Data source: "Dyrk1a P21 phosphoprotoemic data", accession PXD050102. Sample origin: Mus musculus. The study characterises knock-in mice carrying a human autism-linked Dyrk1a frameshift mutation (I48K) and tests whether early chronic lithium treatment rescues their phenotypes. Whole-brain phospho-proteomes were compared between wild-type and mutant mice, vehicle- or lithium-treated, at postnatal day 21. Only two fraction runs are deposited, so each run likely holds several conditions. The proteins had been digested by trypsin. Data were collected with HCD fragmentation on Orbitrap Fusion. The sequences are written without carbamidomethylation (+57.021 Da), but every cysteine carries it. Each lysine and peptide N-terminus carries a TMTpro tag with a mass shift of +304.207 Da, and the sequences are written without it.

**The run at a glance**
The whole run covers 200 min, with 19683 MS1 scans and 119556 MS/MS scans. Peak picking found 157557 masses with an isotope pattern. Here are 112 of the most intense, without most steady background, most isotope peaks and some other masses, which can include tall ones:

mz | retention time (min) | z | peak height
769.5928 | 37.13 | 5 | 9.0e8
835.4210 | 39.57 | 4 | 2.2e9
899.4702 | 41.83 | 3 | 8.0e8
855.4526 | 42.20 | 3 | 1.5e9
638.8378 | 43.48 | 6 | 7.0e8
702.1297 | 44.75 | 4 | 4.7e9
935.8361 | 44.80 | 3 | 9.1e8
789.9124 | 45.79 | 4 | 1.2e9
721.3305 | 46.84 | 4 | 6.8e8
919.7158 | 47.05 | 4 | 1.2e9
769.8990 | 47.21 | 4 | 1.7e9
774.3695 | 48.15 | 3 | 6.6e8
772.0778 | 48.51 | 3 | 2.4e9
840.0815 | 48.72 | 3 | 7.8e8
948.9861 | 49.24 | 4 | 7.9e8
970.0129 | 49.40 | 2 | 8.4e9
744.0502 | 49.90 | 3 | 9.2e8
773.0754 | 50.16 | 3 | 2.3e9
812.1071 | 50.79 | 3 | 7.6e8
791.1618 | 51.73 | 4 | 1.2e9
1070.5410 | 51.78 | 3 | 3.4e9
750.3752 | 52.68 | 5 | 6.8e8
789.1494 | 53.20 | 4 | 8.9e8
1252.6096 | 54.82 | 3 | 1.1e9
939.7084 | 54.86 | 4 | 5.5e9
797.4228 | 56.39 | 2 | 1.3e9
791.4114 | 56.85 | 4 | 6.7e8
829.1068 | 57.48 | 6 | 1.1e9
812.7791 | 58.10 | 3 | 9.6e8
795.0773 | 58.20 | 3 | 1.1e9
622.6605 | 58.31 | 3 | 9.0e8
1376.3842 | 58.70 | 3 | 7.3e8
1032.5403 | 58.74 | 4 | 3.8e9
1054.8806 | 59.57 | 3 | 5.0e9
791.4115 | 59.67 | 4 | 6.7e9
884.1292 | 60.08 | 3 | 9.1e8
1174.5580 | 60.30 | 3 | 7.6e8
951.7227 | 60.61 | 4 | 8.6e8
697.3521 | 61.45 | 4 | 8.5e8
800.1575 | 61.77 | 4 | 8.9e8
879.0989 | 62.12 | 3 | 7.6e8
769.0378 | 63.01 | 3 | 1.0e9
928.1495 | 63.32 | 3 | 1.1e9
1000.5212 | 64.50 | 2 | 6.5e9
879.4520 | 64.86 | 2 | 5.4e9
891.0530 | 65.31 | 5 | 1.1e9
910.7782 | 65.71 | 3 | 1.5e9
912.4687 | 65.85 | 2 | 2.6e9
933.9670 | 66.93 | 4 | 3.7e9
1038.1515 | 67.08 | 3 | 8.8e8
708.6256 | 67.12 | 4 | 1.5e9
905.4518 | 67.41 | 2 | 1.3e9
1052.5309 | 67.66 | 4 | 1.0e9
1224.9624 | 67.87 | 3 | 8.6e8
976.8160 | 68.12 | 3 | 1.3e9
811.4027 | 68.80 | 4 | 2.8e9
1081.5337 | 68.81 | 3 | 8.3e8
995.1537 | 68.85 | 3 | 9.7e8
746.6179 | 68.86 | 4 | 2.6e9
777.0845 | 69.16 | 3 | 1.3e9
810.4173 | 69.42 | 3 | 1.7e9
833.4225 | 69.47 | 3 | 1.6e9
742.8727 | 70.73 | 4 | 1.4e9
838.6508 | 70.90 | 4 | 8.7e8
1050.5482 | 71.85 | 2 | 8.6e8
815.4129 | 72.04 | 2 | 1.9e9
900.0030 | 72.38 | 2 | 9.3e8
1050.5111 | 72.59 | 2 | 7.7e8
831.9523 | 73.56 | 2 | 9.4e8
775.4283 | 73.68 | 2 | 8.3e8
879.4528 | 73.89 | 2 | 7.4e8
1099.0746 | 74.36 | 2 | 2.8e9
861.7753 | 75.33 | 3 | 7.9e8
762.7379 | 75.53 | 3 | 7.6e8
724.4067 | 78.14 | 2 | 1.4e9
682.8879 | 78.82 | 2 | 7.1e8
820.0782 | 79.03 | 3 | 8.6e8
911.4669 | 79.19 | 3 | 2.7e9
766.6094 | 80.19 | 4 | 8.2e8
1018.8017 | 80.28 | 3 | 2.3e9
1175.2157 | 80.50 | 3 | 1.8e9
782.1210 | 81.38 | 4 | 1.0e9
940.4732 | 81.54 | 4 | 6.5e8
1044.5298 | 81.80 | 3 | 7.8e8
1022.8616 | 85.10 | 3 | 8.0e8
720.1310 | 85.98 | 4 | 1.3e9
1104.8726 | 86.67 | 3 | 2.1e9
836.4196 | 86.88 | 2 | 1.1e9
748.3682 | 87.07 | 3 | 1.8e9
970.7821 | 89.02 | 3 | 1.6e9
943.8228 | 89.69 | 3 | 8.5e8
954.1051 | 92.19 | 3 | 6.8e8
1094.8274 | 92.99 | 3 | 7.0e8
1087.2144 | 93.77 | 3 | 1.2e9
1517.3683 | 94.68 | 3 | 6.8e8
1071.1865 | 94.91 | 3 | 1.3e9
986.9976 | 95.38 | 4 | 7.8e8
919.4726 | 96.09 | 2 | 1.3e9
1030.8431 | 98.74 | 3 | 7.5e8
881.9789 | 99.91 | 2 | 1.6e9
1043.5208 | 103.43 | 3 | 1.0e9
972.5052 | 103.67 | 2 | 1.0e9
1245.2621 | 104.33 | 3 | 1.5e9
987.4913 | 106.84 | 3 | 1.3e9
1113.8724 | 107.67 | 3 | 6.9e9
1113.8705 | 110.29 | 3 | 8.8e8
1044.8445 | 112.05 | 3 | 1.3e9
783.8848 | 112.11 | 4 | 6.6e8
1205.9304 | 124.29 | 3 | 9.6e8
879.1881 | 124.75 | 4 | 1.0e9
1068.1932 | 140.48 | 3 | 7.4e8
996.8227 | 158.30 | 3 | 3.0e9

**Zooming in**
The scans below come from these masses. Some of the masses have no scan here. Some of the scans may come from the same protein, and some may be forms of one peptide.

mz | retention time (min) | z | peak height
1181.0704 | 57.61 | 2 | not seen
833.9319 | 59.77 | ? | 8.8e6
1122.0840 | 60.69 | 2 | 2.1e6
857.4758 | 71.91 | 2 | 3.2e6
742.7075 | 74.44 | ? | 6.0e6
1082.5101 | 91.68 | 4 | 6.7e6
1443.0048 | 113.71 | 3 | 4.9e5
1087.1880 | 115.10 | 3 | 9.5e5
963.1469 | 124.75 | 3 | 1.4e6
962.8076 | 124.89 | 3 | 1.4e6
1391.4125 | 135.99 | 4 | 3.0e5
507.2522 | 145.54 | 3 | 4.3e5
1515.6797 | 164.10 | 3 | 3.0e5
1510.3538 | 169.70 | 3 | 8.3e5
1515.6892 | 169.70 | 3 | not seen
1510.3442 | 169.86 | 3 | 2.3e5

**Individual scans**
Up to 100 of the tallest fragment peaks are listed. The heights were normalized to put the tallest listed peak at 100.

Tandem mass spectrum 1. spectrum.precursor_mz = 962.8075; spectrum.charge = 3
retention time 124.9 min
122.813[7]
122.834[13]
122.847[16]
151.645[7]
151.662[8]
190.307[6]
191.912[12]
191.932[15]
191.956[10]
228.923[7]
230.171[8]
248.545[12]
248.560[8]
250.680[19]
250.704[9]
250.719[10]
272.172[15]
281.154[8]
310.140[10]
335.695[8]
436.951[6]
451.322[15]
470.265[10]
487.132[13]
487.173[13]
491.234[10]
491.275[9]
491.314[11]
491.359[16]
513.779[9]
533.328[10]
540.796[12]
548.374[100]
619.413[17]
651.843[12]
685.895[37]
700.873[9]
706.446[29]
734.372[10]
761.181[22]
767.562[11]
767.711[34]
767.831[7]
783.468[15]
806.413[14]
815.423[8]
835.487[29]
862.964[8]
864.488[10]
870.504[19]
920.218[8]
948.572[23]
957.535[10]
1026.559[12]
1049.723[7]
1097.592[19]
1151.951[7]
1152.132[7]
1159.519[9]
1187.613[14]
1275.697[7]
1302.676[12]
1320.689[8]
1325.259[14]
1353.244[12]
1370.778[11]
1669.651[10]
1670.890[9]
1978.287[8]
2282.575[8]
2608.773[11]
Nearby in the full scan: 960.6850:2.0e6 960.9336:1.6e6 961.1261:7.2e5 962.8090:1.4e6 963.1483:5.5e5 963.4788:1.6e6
Proposed peptides:
#1 LDHLSSS[+79.9663]APGS[+79.9663]PPDLLESAPK, 0.65
#2 LDHLSS[+79.9663]SAPGS[+79.9663]PPDLLESAPK, 0.30
Fragment annotation for the first candidate: 451.322 (y1) | 548.374 (y2) | 619.413 (y3) | 706.446 (y4) | 835.487 (y5) | 948.572 (y6) | 1370.778 (y10) | 685.895 (y10²⁺) | 533.328 (b2) | 335.695 (b3²⁺) | 783.468 (b4) | 870.504 (b5) | 957.535 (b6) | 470.265 (b6-H2O²⁺) | 1026.559 (b7-H3PO4) | 513.779 (b7-H3PO4²⁺) | 1097.592 (b8-H3PO4) | 310.140 (int(PPD))

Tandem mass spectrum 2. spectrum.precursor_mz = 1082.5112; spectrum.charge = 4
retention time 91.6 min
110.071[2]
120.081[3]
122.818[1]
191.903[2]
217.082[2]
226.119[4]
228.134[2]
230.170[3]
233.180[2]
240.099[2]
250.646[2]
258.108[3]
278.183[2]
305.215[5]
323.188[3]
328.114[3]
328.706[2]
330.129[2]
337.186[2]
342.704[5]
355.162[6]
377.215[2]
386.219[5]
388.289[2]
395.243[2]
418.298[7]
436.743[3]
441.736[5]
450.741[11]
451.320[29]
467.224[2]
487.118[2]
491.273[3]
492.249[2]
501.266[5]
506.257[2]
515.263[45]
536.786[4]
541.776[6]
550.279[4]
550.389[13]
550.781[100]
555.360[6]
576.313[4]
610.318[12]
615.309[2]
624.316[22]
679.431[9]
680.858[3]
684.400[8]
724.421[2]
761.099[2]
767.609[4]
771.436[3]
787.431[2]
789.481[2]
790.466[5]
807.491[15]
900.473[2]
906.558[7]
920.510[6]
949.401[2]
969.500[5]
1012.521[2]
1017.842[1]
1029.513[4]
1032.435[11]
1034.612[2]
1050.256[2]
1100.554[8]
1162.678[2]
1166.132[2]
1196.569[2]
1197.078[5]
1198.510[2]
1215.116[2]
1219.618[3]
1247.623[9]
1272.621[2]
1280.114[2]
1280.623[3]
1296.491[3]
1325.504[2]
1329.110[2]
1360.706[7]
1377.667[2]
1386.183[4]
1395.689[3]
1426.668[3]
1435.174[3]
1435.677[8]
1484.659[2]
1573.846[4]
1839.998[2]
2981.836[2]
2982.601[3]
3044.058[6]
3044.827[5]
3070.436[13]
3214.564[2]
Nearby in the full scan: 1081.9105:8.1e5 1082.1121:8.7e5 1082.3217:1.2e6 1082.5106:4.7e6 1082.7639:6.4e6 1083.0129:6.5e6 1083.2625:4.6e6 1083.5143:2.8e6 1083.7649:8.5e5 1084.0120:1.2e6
Proposed peptides:
#1 LHESEEAFIPDDSSQYRT[+79.9663]PS[+79.9663]PGEQQQVQEVK, 0.40
#2 LHESEEAFIPDDS[+79.9663]SQYRTPS[+79.9663]PGEQQQVQEVK, 0.25
#3 LHESEEAFIPDDSS[+79.9663]QYRTPS[+79.9663]PGEQQQVQEVK, 0.20
Fragment annotation for the first candidate: 451.320 (y1) | 550.389 (y2) | 679.431 (y3) | 807.491 (y4) | 906.558 (y5) | 1034.612 (y6) | 1162.678 (y7) | 1573.846 (y11) | 787.431 (y11²⁺) | 418.298 (b1) | 555.360 (b2) | 278.183 (b2²⁺) | 684.400 (b3) | 342.704 (b3²⁺) | 771.436 (b4) | 386.219 (b4²⁺) | 900.473 (b5) | 450.741 (b5²⁺) | 1029.513 (b6) | 515.263 (b6²⁺) | 1100.554 (b7) | 550.781 (b7²⁺) | 1247.623 (b8) | 624.316 (b8²⁺) | 1360.706 (b9) | 680.858 (b9²⁺) | 789.481 (y4-H2O) | 790.466 (y4-NH3) | 395.243 (y4-H2O²⁺) | 1435.174 (y22-H3PO4²⁺) | 377.215 (b4-H2O²⁺) | 441.736 (b5-H2O²⁺) | 506.257 (b6-H2O²⁺) | 541.776 (b7-H2O²⁺) | 615.309 (b8-H2O²⁺) | 1196.569 (b18-H3PO4²⁺) | 217.082 (int(ES)) | 228.134 (int(QV)) | 240.099 (int(EQ-H2O)) | 258.108 (int(EQ)) | 328.114 (int(PDD)) | 330.129 (int(EEA)) | 110.071 (immonium H) | 120.081 (immonium F) | 305.215 (tag ion) | 1197.078 (b18-H3PO4²⁺ 13C) | 1435.677 (y22-H3PO4²⁺ 13C)

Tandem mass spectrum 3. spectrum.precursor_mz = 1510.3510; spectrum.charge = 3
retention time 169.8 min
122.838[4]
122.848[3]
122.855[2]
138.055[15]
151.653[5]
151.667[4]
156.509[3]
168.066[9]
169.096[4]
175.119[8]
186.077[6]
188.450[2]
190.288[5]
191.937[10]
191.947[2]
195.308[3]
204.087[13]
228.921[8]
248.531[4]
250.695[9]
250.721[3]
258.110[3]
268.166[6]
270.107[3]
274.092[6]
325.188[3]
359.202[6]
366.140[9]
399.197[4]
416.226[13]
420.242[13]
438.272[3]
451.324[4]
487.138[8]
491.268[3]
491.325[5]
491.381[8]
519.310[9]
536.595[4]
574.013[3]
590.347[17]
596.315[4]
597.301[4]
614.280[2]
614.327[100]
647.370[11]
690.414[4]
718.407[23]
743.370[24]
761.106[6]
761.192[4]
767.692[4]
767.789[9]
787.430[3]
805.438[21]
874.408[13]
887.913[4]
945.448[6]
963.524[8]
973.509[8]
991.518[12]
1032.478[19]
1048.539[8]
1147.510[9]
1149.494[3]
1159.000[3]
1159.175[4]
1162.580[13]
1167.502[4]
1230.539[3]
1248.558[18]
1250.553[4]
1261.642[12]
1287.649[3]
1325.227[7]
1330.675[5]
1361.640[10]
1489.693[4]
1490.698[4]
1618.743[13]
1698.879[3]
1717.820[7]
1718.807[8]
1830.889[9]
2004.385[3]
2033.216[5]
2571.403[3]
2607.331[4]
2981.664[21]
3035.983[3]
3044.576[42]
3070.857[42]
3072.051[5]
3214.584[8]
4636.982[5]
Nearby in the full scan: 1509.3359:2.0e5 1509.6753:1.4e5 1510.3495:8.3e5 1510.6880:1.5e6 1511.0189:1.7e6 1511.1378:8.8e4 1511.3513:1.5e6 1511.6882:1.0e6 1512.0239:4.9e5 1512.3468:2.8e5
Proposed peptides:
#1 DVAGASWGNVS[+79.9663]GEEEEEEDGPAVLVEQLTDSAMEPTGPSR, 0.99
Fragment annotation: 175.119 (y1) | 359.202 (y3) | 416.226 (y4) | 614.327 (y6) | 743.370 (y7) | 874.408 (y8) | 945.448 (y9) | 1032.478 (y10) | 1147.510 (y11) | 1248.558 (y12) | 1361.640 (y13) | 1489.693 (y14) | 1618.743 (y15) | 1717.820 (y16) | 1830.889 (y17) | 420.242 (b1) | 519.310 (b2) | 590.347 (b3) | 647.370 (b4) | 718.407 (b5) | 805.438 (b6) | 991.518 (b7) | 1048.539 (b8) | 1162.580 (b9) | 1261.642 (b10) | 399.197 (y4-NH3) | 596.315 (y6-H2O) | 597.301 (y6-NH3) | 1230.539 (y12-H2O) | 787.430 (b6-H2O) | 973.509 (b7-H2O) | 1330.675 (b11-H3PO4) | 690.414 (a5) | 963.524 (a7) | 169.096 (int(PA)) | 258.110 (int(EQ)) | 268.166 (int(PAV)) | 270.107 (int(DGP)) | 325.188 (int(GPAV)) | 1490.698 (y14 13C)

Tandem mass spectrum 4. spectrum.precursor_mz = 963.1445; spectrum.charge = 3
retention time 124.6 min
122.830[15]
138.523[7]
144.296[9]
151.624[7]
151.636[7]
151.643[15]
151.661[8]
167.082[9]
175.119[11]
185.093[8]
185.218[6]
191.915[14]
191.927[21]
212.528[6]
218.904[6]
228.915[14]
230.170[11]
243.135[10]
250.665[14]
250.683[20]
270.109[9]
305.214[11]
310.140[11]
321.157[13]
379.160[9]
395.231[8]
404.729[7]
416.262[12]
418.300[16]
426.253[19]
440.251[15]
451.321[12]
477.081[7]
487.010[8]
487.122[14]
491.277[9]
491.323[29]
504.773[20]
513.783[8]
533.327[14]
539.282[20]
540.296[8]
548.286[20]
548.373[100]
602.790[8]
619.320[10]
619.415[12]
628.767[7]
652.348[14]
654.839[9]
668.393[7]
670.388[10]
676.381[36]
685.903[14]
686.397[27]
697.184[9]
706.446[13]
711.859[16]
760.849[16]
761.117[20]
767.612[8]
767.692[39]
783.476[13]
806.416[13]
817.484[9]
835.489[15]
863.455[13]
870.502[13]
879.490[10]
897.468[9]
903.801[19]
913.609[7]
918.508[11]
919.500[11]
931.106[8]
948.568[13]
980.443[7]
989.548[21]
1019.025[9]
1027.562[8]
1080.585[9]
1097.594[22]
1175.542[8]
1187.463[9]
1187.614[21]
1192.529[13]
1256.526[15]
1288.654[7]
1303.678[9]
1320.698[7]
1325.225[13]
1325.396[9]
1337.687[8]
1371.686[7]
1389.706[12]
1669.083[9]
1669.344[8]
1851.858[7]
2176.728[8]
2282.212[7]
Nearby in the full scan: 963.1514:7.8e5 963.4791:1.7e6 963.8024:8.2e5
Proposed peptides:
#1 LDHLSSS[+79.9663]APGS[+79.9663]PPDLLESAPK at M+1, 0.65
#2 LDHLSS[+79.9663]SAPGS[+79.9663]PPDLLESAPK at M+1, 0.30
Fragment annotation for the first candidate: 451.321 (y1) | 548.373 (y2) | 619.415 (y3) | 706.446 (y4) | 835.489 (y5) | 948.568 (y6) | 685.903 (y10²⁺) | 418.300 (b1) | 533.327 (b2) | 670.388 (b3) | 783.476 (b4) | 870.502 (b5) | 817.484 (y5-H2O) | 513.783 (b7-H3PO4²⁺) | 1097.594 (b8-H3PO4) | 310.140 (int(PPD)) | 305.214 (tag ion)

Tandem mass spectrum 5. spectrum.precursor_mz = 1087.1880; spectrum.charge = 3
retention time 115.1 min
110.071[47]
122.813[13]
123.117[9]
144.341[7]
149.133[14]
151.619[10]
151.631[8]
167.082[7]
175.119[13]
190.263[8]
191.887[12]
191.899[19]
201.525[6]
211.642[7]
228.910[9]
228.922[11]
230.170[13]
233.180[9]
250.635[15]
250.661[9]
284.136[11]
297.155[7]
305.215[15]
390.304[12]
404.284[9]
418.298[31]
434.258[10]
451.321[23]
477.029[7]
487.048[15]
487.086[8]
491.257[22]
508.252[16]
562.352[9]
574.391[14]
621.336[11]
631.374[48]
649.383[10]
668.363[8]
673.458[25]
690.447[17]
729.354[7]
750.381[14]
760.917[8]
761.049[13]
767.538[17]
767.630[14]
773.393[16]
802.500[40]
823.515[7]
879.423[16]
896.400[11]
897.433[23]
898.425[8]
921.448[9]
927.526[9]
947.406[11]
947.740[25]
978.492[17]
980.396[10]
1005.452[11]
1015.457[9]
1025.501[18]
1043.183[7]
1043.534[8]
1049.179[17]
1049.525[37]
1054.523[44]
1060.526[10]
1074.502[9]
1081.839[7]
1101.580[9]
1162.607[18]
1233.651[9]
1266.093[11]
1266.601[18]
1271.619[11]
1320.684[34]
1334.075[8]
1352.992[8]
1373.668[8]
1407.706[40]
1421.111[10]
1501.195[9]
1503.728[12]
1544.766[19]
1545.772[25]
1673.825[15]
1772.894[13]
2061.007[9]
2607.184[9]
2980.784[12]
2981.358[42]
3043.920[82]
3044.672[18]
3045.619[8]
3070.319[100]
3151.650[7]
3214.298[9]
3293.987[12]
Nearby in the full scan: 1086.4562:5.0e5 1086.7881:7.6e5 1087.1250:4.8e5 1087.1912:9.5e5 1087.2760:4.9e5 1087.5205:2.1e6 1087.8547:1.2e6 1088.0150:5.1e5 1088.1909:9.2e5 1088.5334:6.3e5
Proposed peptides:
#1 ISGS[+79.9663]PAQSSCQVEHSSALAVEELGFER, 0.98
Fragment annotation: 175.119 (y1) | 508.252 (y4) | 621.336 (y5) | 750.381 (y6) | 879.423 (y7) | 978.492 (y8) | 1049.525 (y9) | 1162.607 (y10) | 1233.651 (y11) | 1320.684 (y12) | 1407.706 (y13) | 1544.766 (y14) | 1673.825 (y15) | 1772.894 (y16) | 2061.007 (y18) | 1074.502 (y19²⁺) | 1266.093 (y23²⁺) | 418.298 (b1) | 562.352 (b3) | 729.354 (b4) | 897.433 (b6) | 1025.501 (b7) | 631.374 (b4-H3PO4) | 927.526 (b7-H3PO4) | 1101.580 (b9-H3PO4) | 921.448 (b15-H3PO4²⁺) | 1005.452 (b16-NH3²⁺) | 390.304 (a1) | 1054.523 (precursor-H3PO4³⁺) | 297.155 (int(PAQ)) | 110.071 (immonium H) | 305.215 (tag ion) | 1266.601 (y23²⁺ 13C) | 1545.772 (y14 13C)

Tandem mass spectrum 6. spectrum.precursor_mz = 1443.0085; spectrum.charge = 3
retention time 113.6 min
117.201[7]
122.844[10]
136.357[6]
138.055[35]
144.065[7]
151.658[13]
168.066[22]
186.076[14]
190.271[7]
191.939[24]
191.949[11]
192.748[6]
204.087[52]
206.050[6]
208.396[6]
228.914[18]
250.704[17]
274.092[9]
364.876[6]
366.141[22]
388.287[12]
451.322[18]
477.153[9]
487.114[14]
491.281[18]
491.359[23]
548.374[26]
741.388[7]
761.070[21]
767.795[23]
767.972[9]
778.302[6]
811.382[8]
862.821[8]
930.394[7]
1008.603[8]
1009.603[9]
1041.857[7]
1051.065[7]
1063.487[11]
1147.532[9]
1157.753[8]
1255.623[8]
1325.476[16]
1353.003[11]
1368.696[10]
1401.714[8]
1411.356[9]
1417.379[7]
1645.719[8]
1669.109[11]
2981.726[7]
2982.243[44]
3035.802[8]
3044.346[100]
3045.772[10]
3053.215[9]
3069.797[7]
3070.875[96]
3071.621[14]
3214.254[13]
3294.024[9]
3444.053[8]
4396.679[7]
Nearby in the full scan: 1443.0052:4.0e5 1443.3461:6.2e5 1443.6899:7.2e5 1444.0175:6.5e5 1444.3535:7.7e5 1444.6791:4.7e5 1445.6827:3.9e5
Proposed peptides: unknown

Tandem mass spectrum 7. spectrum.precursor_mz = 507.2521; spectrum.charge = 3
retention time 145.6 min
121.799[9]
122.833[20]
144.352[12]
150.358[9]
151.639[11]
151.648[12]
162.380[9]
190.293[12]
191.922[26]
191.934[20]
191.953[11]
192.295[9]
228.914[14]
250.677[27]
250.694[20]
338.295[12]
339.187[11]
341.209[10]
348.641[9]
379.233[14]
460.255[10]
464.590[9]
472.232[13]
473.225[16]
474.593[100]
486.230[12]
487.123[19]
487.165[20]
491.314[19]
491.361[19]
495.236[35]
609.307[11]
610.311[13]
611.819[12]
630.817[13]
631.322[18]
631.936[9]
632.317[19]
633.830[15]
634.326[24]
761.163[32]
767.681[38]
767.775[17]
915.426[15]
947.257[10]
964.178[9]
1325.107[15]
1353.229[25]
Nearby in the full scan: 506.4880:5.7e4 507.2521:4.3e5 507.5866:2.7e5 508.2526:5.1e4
Proposed peptides: none found

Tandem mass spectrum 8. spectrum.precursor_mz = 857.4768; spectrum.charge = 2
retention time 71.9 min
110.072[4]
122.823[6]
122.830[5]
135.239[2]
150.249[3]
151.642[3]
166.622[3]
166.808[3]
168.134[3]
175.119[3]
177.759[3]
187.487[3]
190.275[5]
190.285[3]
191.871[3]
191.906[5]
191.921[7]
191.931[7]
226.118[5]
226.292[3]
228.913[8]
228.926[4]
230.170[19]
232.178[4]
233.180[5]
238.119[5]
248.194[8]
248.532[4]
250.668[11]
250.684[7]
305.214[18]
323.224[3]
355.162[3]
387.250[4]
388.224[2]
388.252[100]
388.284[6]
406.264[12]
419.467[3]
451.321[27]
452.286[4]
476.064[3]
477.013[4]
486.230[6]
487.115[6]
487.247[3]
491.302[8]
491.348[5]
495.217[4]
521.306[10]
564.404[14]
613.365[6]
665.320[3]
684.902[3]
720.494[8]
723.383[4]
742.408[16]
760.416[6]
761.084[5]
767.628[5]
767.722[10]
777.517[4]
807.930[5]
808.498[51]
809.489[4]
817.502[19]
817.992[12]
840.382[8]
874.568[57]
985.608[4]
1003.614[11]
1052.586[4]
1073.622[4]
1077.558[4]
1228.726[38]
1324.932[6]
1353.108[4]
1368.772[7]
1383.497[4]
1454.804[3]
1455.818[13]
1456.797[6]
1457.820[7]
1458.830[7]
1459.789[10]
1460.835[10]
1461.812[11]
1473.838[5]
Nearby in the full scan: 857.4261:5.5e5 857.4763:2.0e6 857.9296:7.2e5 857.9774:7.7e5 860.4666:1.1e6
Proposed peptides:
#1 T[+79.9663]PQEPGGVLK, 0.99
Fragment annotation: 451.321 (y1) | 564.404 (y2) | 720.494 (y4) | 777.517 (y5) | 874.568 (y6) | 1003.614 (y7) | 1228.726 (y9) | 486.230 (b1) | 840.382 (b4) | 985.608 (y7-H2O) | 613.365 (b3-H3PO4) | 742.408 (b4-H3PO4) | 355.162 (int(PQE)) | 305.214 (tag ion)

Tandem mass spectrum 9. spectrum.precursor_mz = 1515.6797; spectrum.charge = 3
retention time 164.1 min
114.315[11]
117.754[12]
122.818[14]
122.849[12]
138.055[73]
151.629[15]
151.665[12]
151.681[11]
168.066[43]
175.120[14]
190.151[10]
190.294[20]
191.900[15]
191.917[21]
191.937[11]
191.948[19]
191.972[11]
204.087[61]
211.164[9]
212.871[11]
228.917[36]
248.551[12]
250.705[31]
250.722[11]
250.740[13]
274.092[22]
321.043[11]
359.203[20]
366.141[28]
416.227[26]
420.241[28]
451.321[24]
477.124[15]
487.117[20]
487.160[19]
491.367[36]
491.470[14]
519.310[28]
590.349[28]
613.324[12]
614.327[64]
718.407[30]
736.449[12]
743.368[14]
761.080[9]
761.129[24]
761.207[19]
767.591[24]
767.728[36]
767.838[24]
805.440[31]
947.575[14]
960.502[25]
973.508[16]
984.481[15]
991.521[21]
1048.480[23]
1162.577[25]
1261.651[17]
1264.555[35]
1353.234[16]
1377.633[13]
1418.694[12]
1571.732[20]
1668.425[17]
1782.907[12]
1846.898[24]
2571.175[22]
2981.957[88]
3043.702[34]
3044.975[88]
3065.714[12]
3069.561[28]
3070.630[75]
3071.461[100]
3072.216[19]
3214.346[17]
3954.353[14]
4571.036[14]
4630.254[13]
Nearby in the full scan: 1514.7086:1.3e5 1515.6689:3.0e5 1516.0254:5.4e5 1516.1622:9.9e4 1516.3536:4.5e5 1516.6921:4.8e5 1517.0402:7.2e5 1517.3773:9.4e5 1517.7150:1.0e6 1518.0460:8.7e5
Compared with scan 3, this peptide measures about 15.99 Da heavier. Recurring here: scan 3's b7, b9, b10, y1, y3, y4, y6 and y7. Moved by the same mass: that scan's y10 to 1048.480, y12 to 1264.555, y13 to 1377.633, y17 to 1846.898.
Proposed peptides:
#1 DVAGASWGNVS[+79.9663]GEEEEEEDGPAVLVEQLTDSAM[+15.9949]EPTGPSR, 0.90
Fragment annotation: 175.120 (y1) | 359.203 (y3) | 416.227 (y4) | 614.327 (y6) | 743.368 (y7) | 1048.480 (y10) | 1264.555 (y12) | 1377.633 (y13) | 1846.898 (y17) | 420.241 (b1) | 519.310 (b2) | 590.349 (b3) | 718.407 (b5) | 805.440 (b6) | 991.521 (b7) | 1162.577 (b9) | 1261.651 (b10) | 984.481 (y10-CH4SO) | 973.508 (b7-H2O)

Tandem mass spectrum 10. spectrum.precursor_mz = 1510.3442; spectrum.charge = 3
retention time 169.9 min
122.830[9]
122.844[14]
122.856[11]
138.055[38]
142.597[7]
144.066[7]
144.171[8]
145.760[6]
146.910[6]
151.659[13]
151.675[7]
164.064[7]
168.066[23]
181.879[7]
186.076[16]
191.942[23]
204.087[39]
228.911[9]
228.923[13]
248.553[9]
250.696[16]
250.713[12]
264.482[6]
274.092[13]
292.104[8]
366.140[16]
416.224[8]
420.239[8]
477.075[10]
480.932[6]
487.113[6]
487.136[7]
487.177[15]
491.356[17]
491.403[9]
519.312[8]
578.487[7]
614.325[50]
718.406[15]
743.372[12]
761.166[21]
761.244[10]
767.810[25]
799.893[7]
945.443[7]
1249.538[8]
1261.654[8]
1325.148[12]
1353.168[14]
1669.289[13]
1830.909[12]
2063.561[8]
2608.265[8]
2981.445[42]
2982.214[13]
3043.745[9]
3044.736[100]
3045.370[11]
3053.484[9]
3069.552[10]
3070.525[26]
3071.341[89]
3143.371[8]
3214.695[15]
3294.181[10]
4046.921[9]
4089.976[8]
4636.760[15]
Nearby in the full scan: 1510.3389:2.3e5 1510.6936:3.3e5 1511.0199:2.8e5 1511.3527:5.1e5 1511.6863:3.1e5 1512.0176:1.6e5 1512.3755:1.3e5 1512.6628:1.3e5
Proposed peptides:
#1 DVAGASWGNVSGEEEEEEDGPAVLVEQLTDS[+79.9663]AMEPTGPSR, 0.20
#2 DVAGASWGNVS[+79.9663]GEEEEEEDGPAVLVEQLTDSAMEPTGPSR, 0.20
#3 DVAGAS[+79.9663]WGNVSGEEEEEEDGPAVLVEQLTDSAMEPTGPSR, 0.10
#4 DVAGASWGNVSGEEEEEEDGPAVLVEQLT[+79.9663]DSAMEPTGPSR, 0.10
Fragment annotation for the first candidate: 416.224 (y4) | 614.325 (y6) | 743.372 (y7) | 945.443 (y9) | 420.239 (b1) | 519.312 (b2) | 718.406 (b5) | 1261.654 (b10) | 3071.341 (b27-NH3)

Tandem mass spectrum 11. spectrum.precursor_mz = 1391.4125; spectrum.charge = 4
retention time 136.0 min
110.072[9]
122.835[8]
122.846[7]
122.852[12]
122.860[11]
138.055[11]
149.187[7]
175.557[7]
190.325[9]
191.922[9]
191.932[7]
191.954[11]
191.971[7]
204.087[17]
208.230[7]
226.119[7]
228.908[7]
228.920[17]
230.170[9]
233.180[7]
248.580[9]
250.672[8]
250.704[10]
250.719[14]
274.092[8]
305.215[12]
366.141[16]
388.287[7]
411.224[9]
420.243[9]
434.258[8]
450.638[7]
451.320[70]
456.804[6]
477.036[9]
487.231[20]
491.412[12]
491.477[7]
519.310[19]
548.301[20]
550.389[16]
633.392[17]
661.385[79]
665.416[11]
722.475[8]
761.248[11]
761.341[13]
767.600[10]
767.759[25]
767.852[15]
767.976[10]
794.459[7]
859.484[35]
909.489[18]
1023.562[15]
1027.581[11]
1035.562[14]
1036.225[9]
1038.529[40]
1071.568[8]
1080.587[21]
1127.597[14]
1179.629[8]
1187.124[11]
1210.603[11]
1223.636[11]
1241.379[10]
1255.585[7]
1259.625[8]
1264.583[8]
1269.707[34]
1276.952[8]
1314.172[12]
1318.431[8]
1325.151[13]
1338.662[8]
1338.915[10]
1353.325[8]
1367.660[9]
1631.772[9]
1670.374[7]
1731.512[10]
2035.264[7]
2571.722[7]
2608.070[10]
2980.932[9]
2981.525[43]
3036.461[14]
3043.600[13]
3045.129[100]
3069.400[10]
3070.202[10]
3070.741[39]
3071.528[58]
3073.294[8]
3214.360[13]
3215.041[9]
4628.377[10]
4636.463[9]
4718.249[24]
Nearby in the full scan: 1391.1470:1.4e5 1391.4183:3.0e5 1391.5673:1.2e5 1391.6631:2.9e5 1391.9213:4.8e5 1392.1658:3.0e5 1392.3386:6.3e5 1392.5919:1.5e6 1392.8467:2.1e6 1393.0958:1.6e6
Proposed peptides: no reliable match

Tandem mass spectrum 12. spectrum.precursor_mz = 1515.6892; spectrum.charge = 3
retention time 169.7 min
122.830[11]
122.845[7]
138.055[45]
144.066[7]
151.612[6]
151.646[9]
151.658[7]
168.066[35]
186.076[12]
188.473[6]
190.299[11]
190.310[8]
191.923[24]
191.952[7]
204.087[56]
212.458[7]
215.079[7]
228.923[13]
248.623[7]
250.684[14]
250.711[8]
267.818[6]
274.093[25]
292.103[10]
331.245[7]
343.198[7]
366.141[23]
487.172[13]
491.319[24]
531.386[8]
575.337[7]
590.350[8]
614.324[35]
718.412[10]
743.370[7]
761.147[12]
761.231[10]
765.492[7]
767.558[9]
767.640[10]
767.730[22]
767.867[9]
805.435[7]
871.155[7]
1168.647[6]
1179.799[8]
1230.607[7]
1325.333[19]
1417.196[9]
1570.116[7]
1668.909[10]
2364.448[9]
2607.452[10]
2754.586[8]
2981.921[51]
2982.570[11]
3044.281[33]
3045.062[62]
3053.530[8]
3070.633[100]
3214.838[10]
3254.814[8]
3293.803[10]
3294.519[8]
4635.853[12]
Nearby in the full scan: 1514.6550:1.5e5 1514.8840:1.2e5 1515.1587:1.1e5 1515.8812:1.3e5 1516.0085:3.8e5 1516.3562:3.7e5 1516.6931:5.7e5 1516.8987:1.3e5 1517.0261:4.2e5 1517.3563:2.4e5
Proposed peptides:
#1 DVAGASWGNVSGEEEEEEDGPAVLVEQLTDS[+79.9663]AM[+15.9949]EPTGPSR, 0.40
#2 DVAGASWGNVSGEEEEEEDGPAVLVEQLT[+79.9663]DSAM[+15.9949]EPTGPSR, 0.15
#3 DVAGASWGNVS[+79.9663]GEEEEEEDGPAVLVEQLTDSAM[+15.9949]EPTGPSR, 0.05
Fragment annotation for the first candidate: 614.324 (y6) | 743.370 (y7) | 590.350 (b3) | 718.412 (b5) | 805.435 (b6) | 491.319 (a2)

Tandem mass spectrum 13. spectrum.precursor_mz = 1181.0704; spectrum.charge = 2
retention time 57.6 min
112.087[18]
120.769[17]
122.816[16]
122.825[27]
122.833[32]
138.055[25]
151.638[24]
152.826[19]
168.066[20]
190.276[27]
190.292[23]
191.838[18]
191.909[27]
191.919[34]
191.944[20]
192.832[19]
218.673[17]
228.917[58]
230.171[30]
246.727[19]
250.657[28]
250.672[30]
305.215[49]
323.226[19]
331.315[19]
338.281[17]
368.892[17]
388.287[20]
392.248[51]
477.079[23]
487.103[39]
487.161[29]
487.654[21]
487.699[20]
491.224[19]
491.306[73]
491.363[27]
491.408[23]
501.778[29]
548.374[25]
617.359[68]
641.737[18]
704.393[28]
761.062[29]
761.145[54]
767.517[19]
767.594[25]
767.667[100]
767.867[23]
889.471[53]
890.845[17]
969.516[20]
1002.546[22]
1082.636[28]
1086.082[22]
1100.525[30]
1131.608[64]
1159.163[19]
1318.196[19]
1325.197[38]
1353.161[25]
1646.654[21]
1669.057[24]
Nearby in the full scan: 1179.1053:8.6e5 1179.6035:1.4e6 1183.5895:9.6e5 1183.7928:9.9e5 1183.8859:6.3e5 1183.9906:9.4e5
Proposed peptides: unknown

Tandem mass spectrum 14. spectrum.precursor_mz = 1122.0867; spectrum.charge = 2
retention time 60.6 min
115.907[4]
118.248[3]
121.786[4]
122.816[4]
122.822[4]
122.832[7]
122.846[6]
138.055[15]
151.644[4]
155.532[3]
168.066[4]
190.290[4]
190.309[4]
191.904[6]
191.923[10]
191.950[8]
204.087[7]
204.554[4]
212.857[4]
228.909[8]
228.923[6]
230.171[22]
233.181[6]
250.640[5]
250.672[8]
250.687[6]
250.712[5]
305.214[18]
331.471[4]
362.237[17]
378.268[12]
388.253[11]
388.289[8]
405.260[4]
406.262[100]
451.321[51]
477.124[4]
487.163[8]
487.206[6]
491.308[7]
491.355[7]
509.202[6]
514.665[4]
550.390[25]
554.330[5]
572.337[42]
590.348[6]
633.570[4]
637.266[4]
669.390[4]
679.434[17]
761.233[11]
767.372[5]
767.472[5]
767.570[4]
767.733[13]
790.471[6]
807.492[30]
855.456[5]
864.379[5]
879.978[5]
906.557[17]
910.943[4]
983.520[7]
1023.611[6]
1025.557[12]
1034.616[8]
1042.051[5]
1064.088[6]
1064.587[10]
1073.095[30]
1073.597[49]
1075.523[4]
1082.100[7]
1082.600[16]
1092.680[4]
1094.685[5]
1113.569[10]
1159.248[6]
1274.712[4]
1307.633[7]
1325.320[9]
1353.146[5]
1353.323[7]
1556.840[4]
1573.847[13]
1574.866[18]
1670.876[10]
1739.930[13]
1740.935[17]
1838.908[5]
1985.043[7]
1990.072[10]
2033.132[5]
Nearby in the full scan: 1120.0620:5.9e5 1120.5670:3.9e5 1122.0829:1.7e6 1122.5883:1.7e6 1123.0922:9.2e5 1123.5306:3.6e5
Proposed peptides:
#1 TPS[+79.9663]PGEQQQVQEVK, 0.99
Fragment annotation: 451.321 (y1) | 550.390 (y2) | 679.434 (y3) | 807.492 (y4) | 906.557 (y5) | 1034.616 (y6) | 1573.847 (y11) | 406.262 (b1) | 767.372 (b4) | 790.471 (y4-NH3) | 1556.840 (y11-NH3) | 1739.930 (y13-H3PO4) | 910.943 (y13-NH3²⁺) | 572.337 (b3-H3PO4) | 669.390 (b4-H3PO4) | 855.456 (b6-H3PO4) | 983.520 (b7-H3PO4) | 378.268 (a1) | 1073.095 (precursor-H3PO4²⁺) | 1113.569 (precursor-NH3²⁺) | 305.214 (tag ion) | 1073.597 (precursor-H3PO4²⁺ 13C) | 1740.935 (y13-H3PO4 13C)

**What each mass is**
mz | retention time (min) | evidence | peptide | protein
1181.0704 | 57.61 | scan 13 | unlabelled | -
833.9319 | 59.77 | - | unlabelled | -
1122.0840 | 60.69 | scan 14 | TPS[+79.9663]PGEQQQVQEVK | Small membrane A-kinase anchor protein (Q9CPS8)
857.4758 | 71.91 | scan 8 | T[+79.9663]PQEPGGVLK | Gnl1
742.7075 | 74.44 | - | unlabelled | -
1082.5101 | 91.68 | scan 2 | LHESEEAFIPDDSSQYRT[+79.9663]PS[+79.9663]PGEQQQVQEVK (site uncertain) | Small membrane A-kinase anchor protein (Q9CPS8)
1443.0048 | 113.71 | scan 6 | unlabelled | -
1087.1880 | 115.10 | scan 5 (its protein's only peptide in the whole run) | ISGS[+79.9663]PAQSSCQVEHSSALAVEELGFER | Mindy3 (rests on one peptide)
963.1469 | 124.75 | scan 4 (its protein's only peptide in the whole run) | LDHLSSS[+79.9663]APGS[+79.9663]PPDLLESAPK at M+1 (site uncertain) | Rc3h1 (rests on one peptide)
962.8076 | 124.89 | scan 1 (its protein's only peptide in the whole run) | LDHLSSS[+79.9663]APGS[+79.9663]PPDLLESAPK (site uncertain) | Rc3h1 (rests on one peptide)
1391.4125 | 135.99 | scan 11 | unlabelled | -
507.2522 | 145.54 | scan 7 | unlabelled | -
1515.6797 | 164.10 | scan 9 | DVAGASWGNVS[+79.9663]GEEEEEEDGPAVLVEQLTDSAM[+15.9949]EPTGPSR | Gnl1
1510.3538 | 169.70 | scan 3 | DVAGASWGNVS[+79.9663]GEEEEEEDGPAVLVEQLTDSAMEPTGPSR | Gnl1
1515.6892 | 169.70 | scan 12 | DVAGASWGNVSGEEEEEEDGPAVLVEQLTDS[+79.9663]AM[+15.9949]EPTGPSR (only a guess) | Gnl1, if the peptide is right
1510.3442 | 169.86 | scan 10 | DVAGASWGNVSGEEEEEEDGPAVLVEQLTDS[+79.9663]AMEPTGPSR (only a guess) | Gnl1, if the peptide is right

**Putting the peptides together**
- Scans 2 and 14: 2 peptides of Small membrane A-kinase anchor protein (Q9CPS8). These scans cover residues 21-51 of its 106 residues.
- Scans 3, 8 and 9: 2 peptides of Guanine nucleotide-binding protein-like 1 (Gnl1, P36916). These scans cover residues 263-272 and 314-353 of its 607 residues. Scans 10 and 12 may belong here too.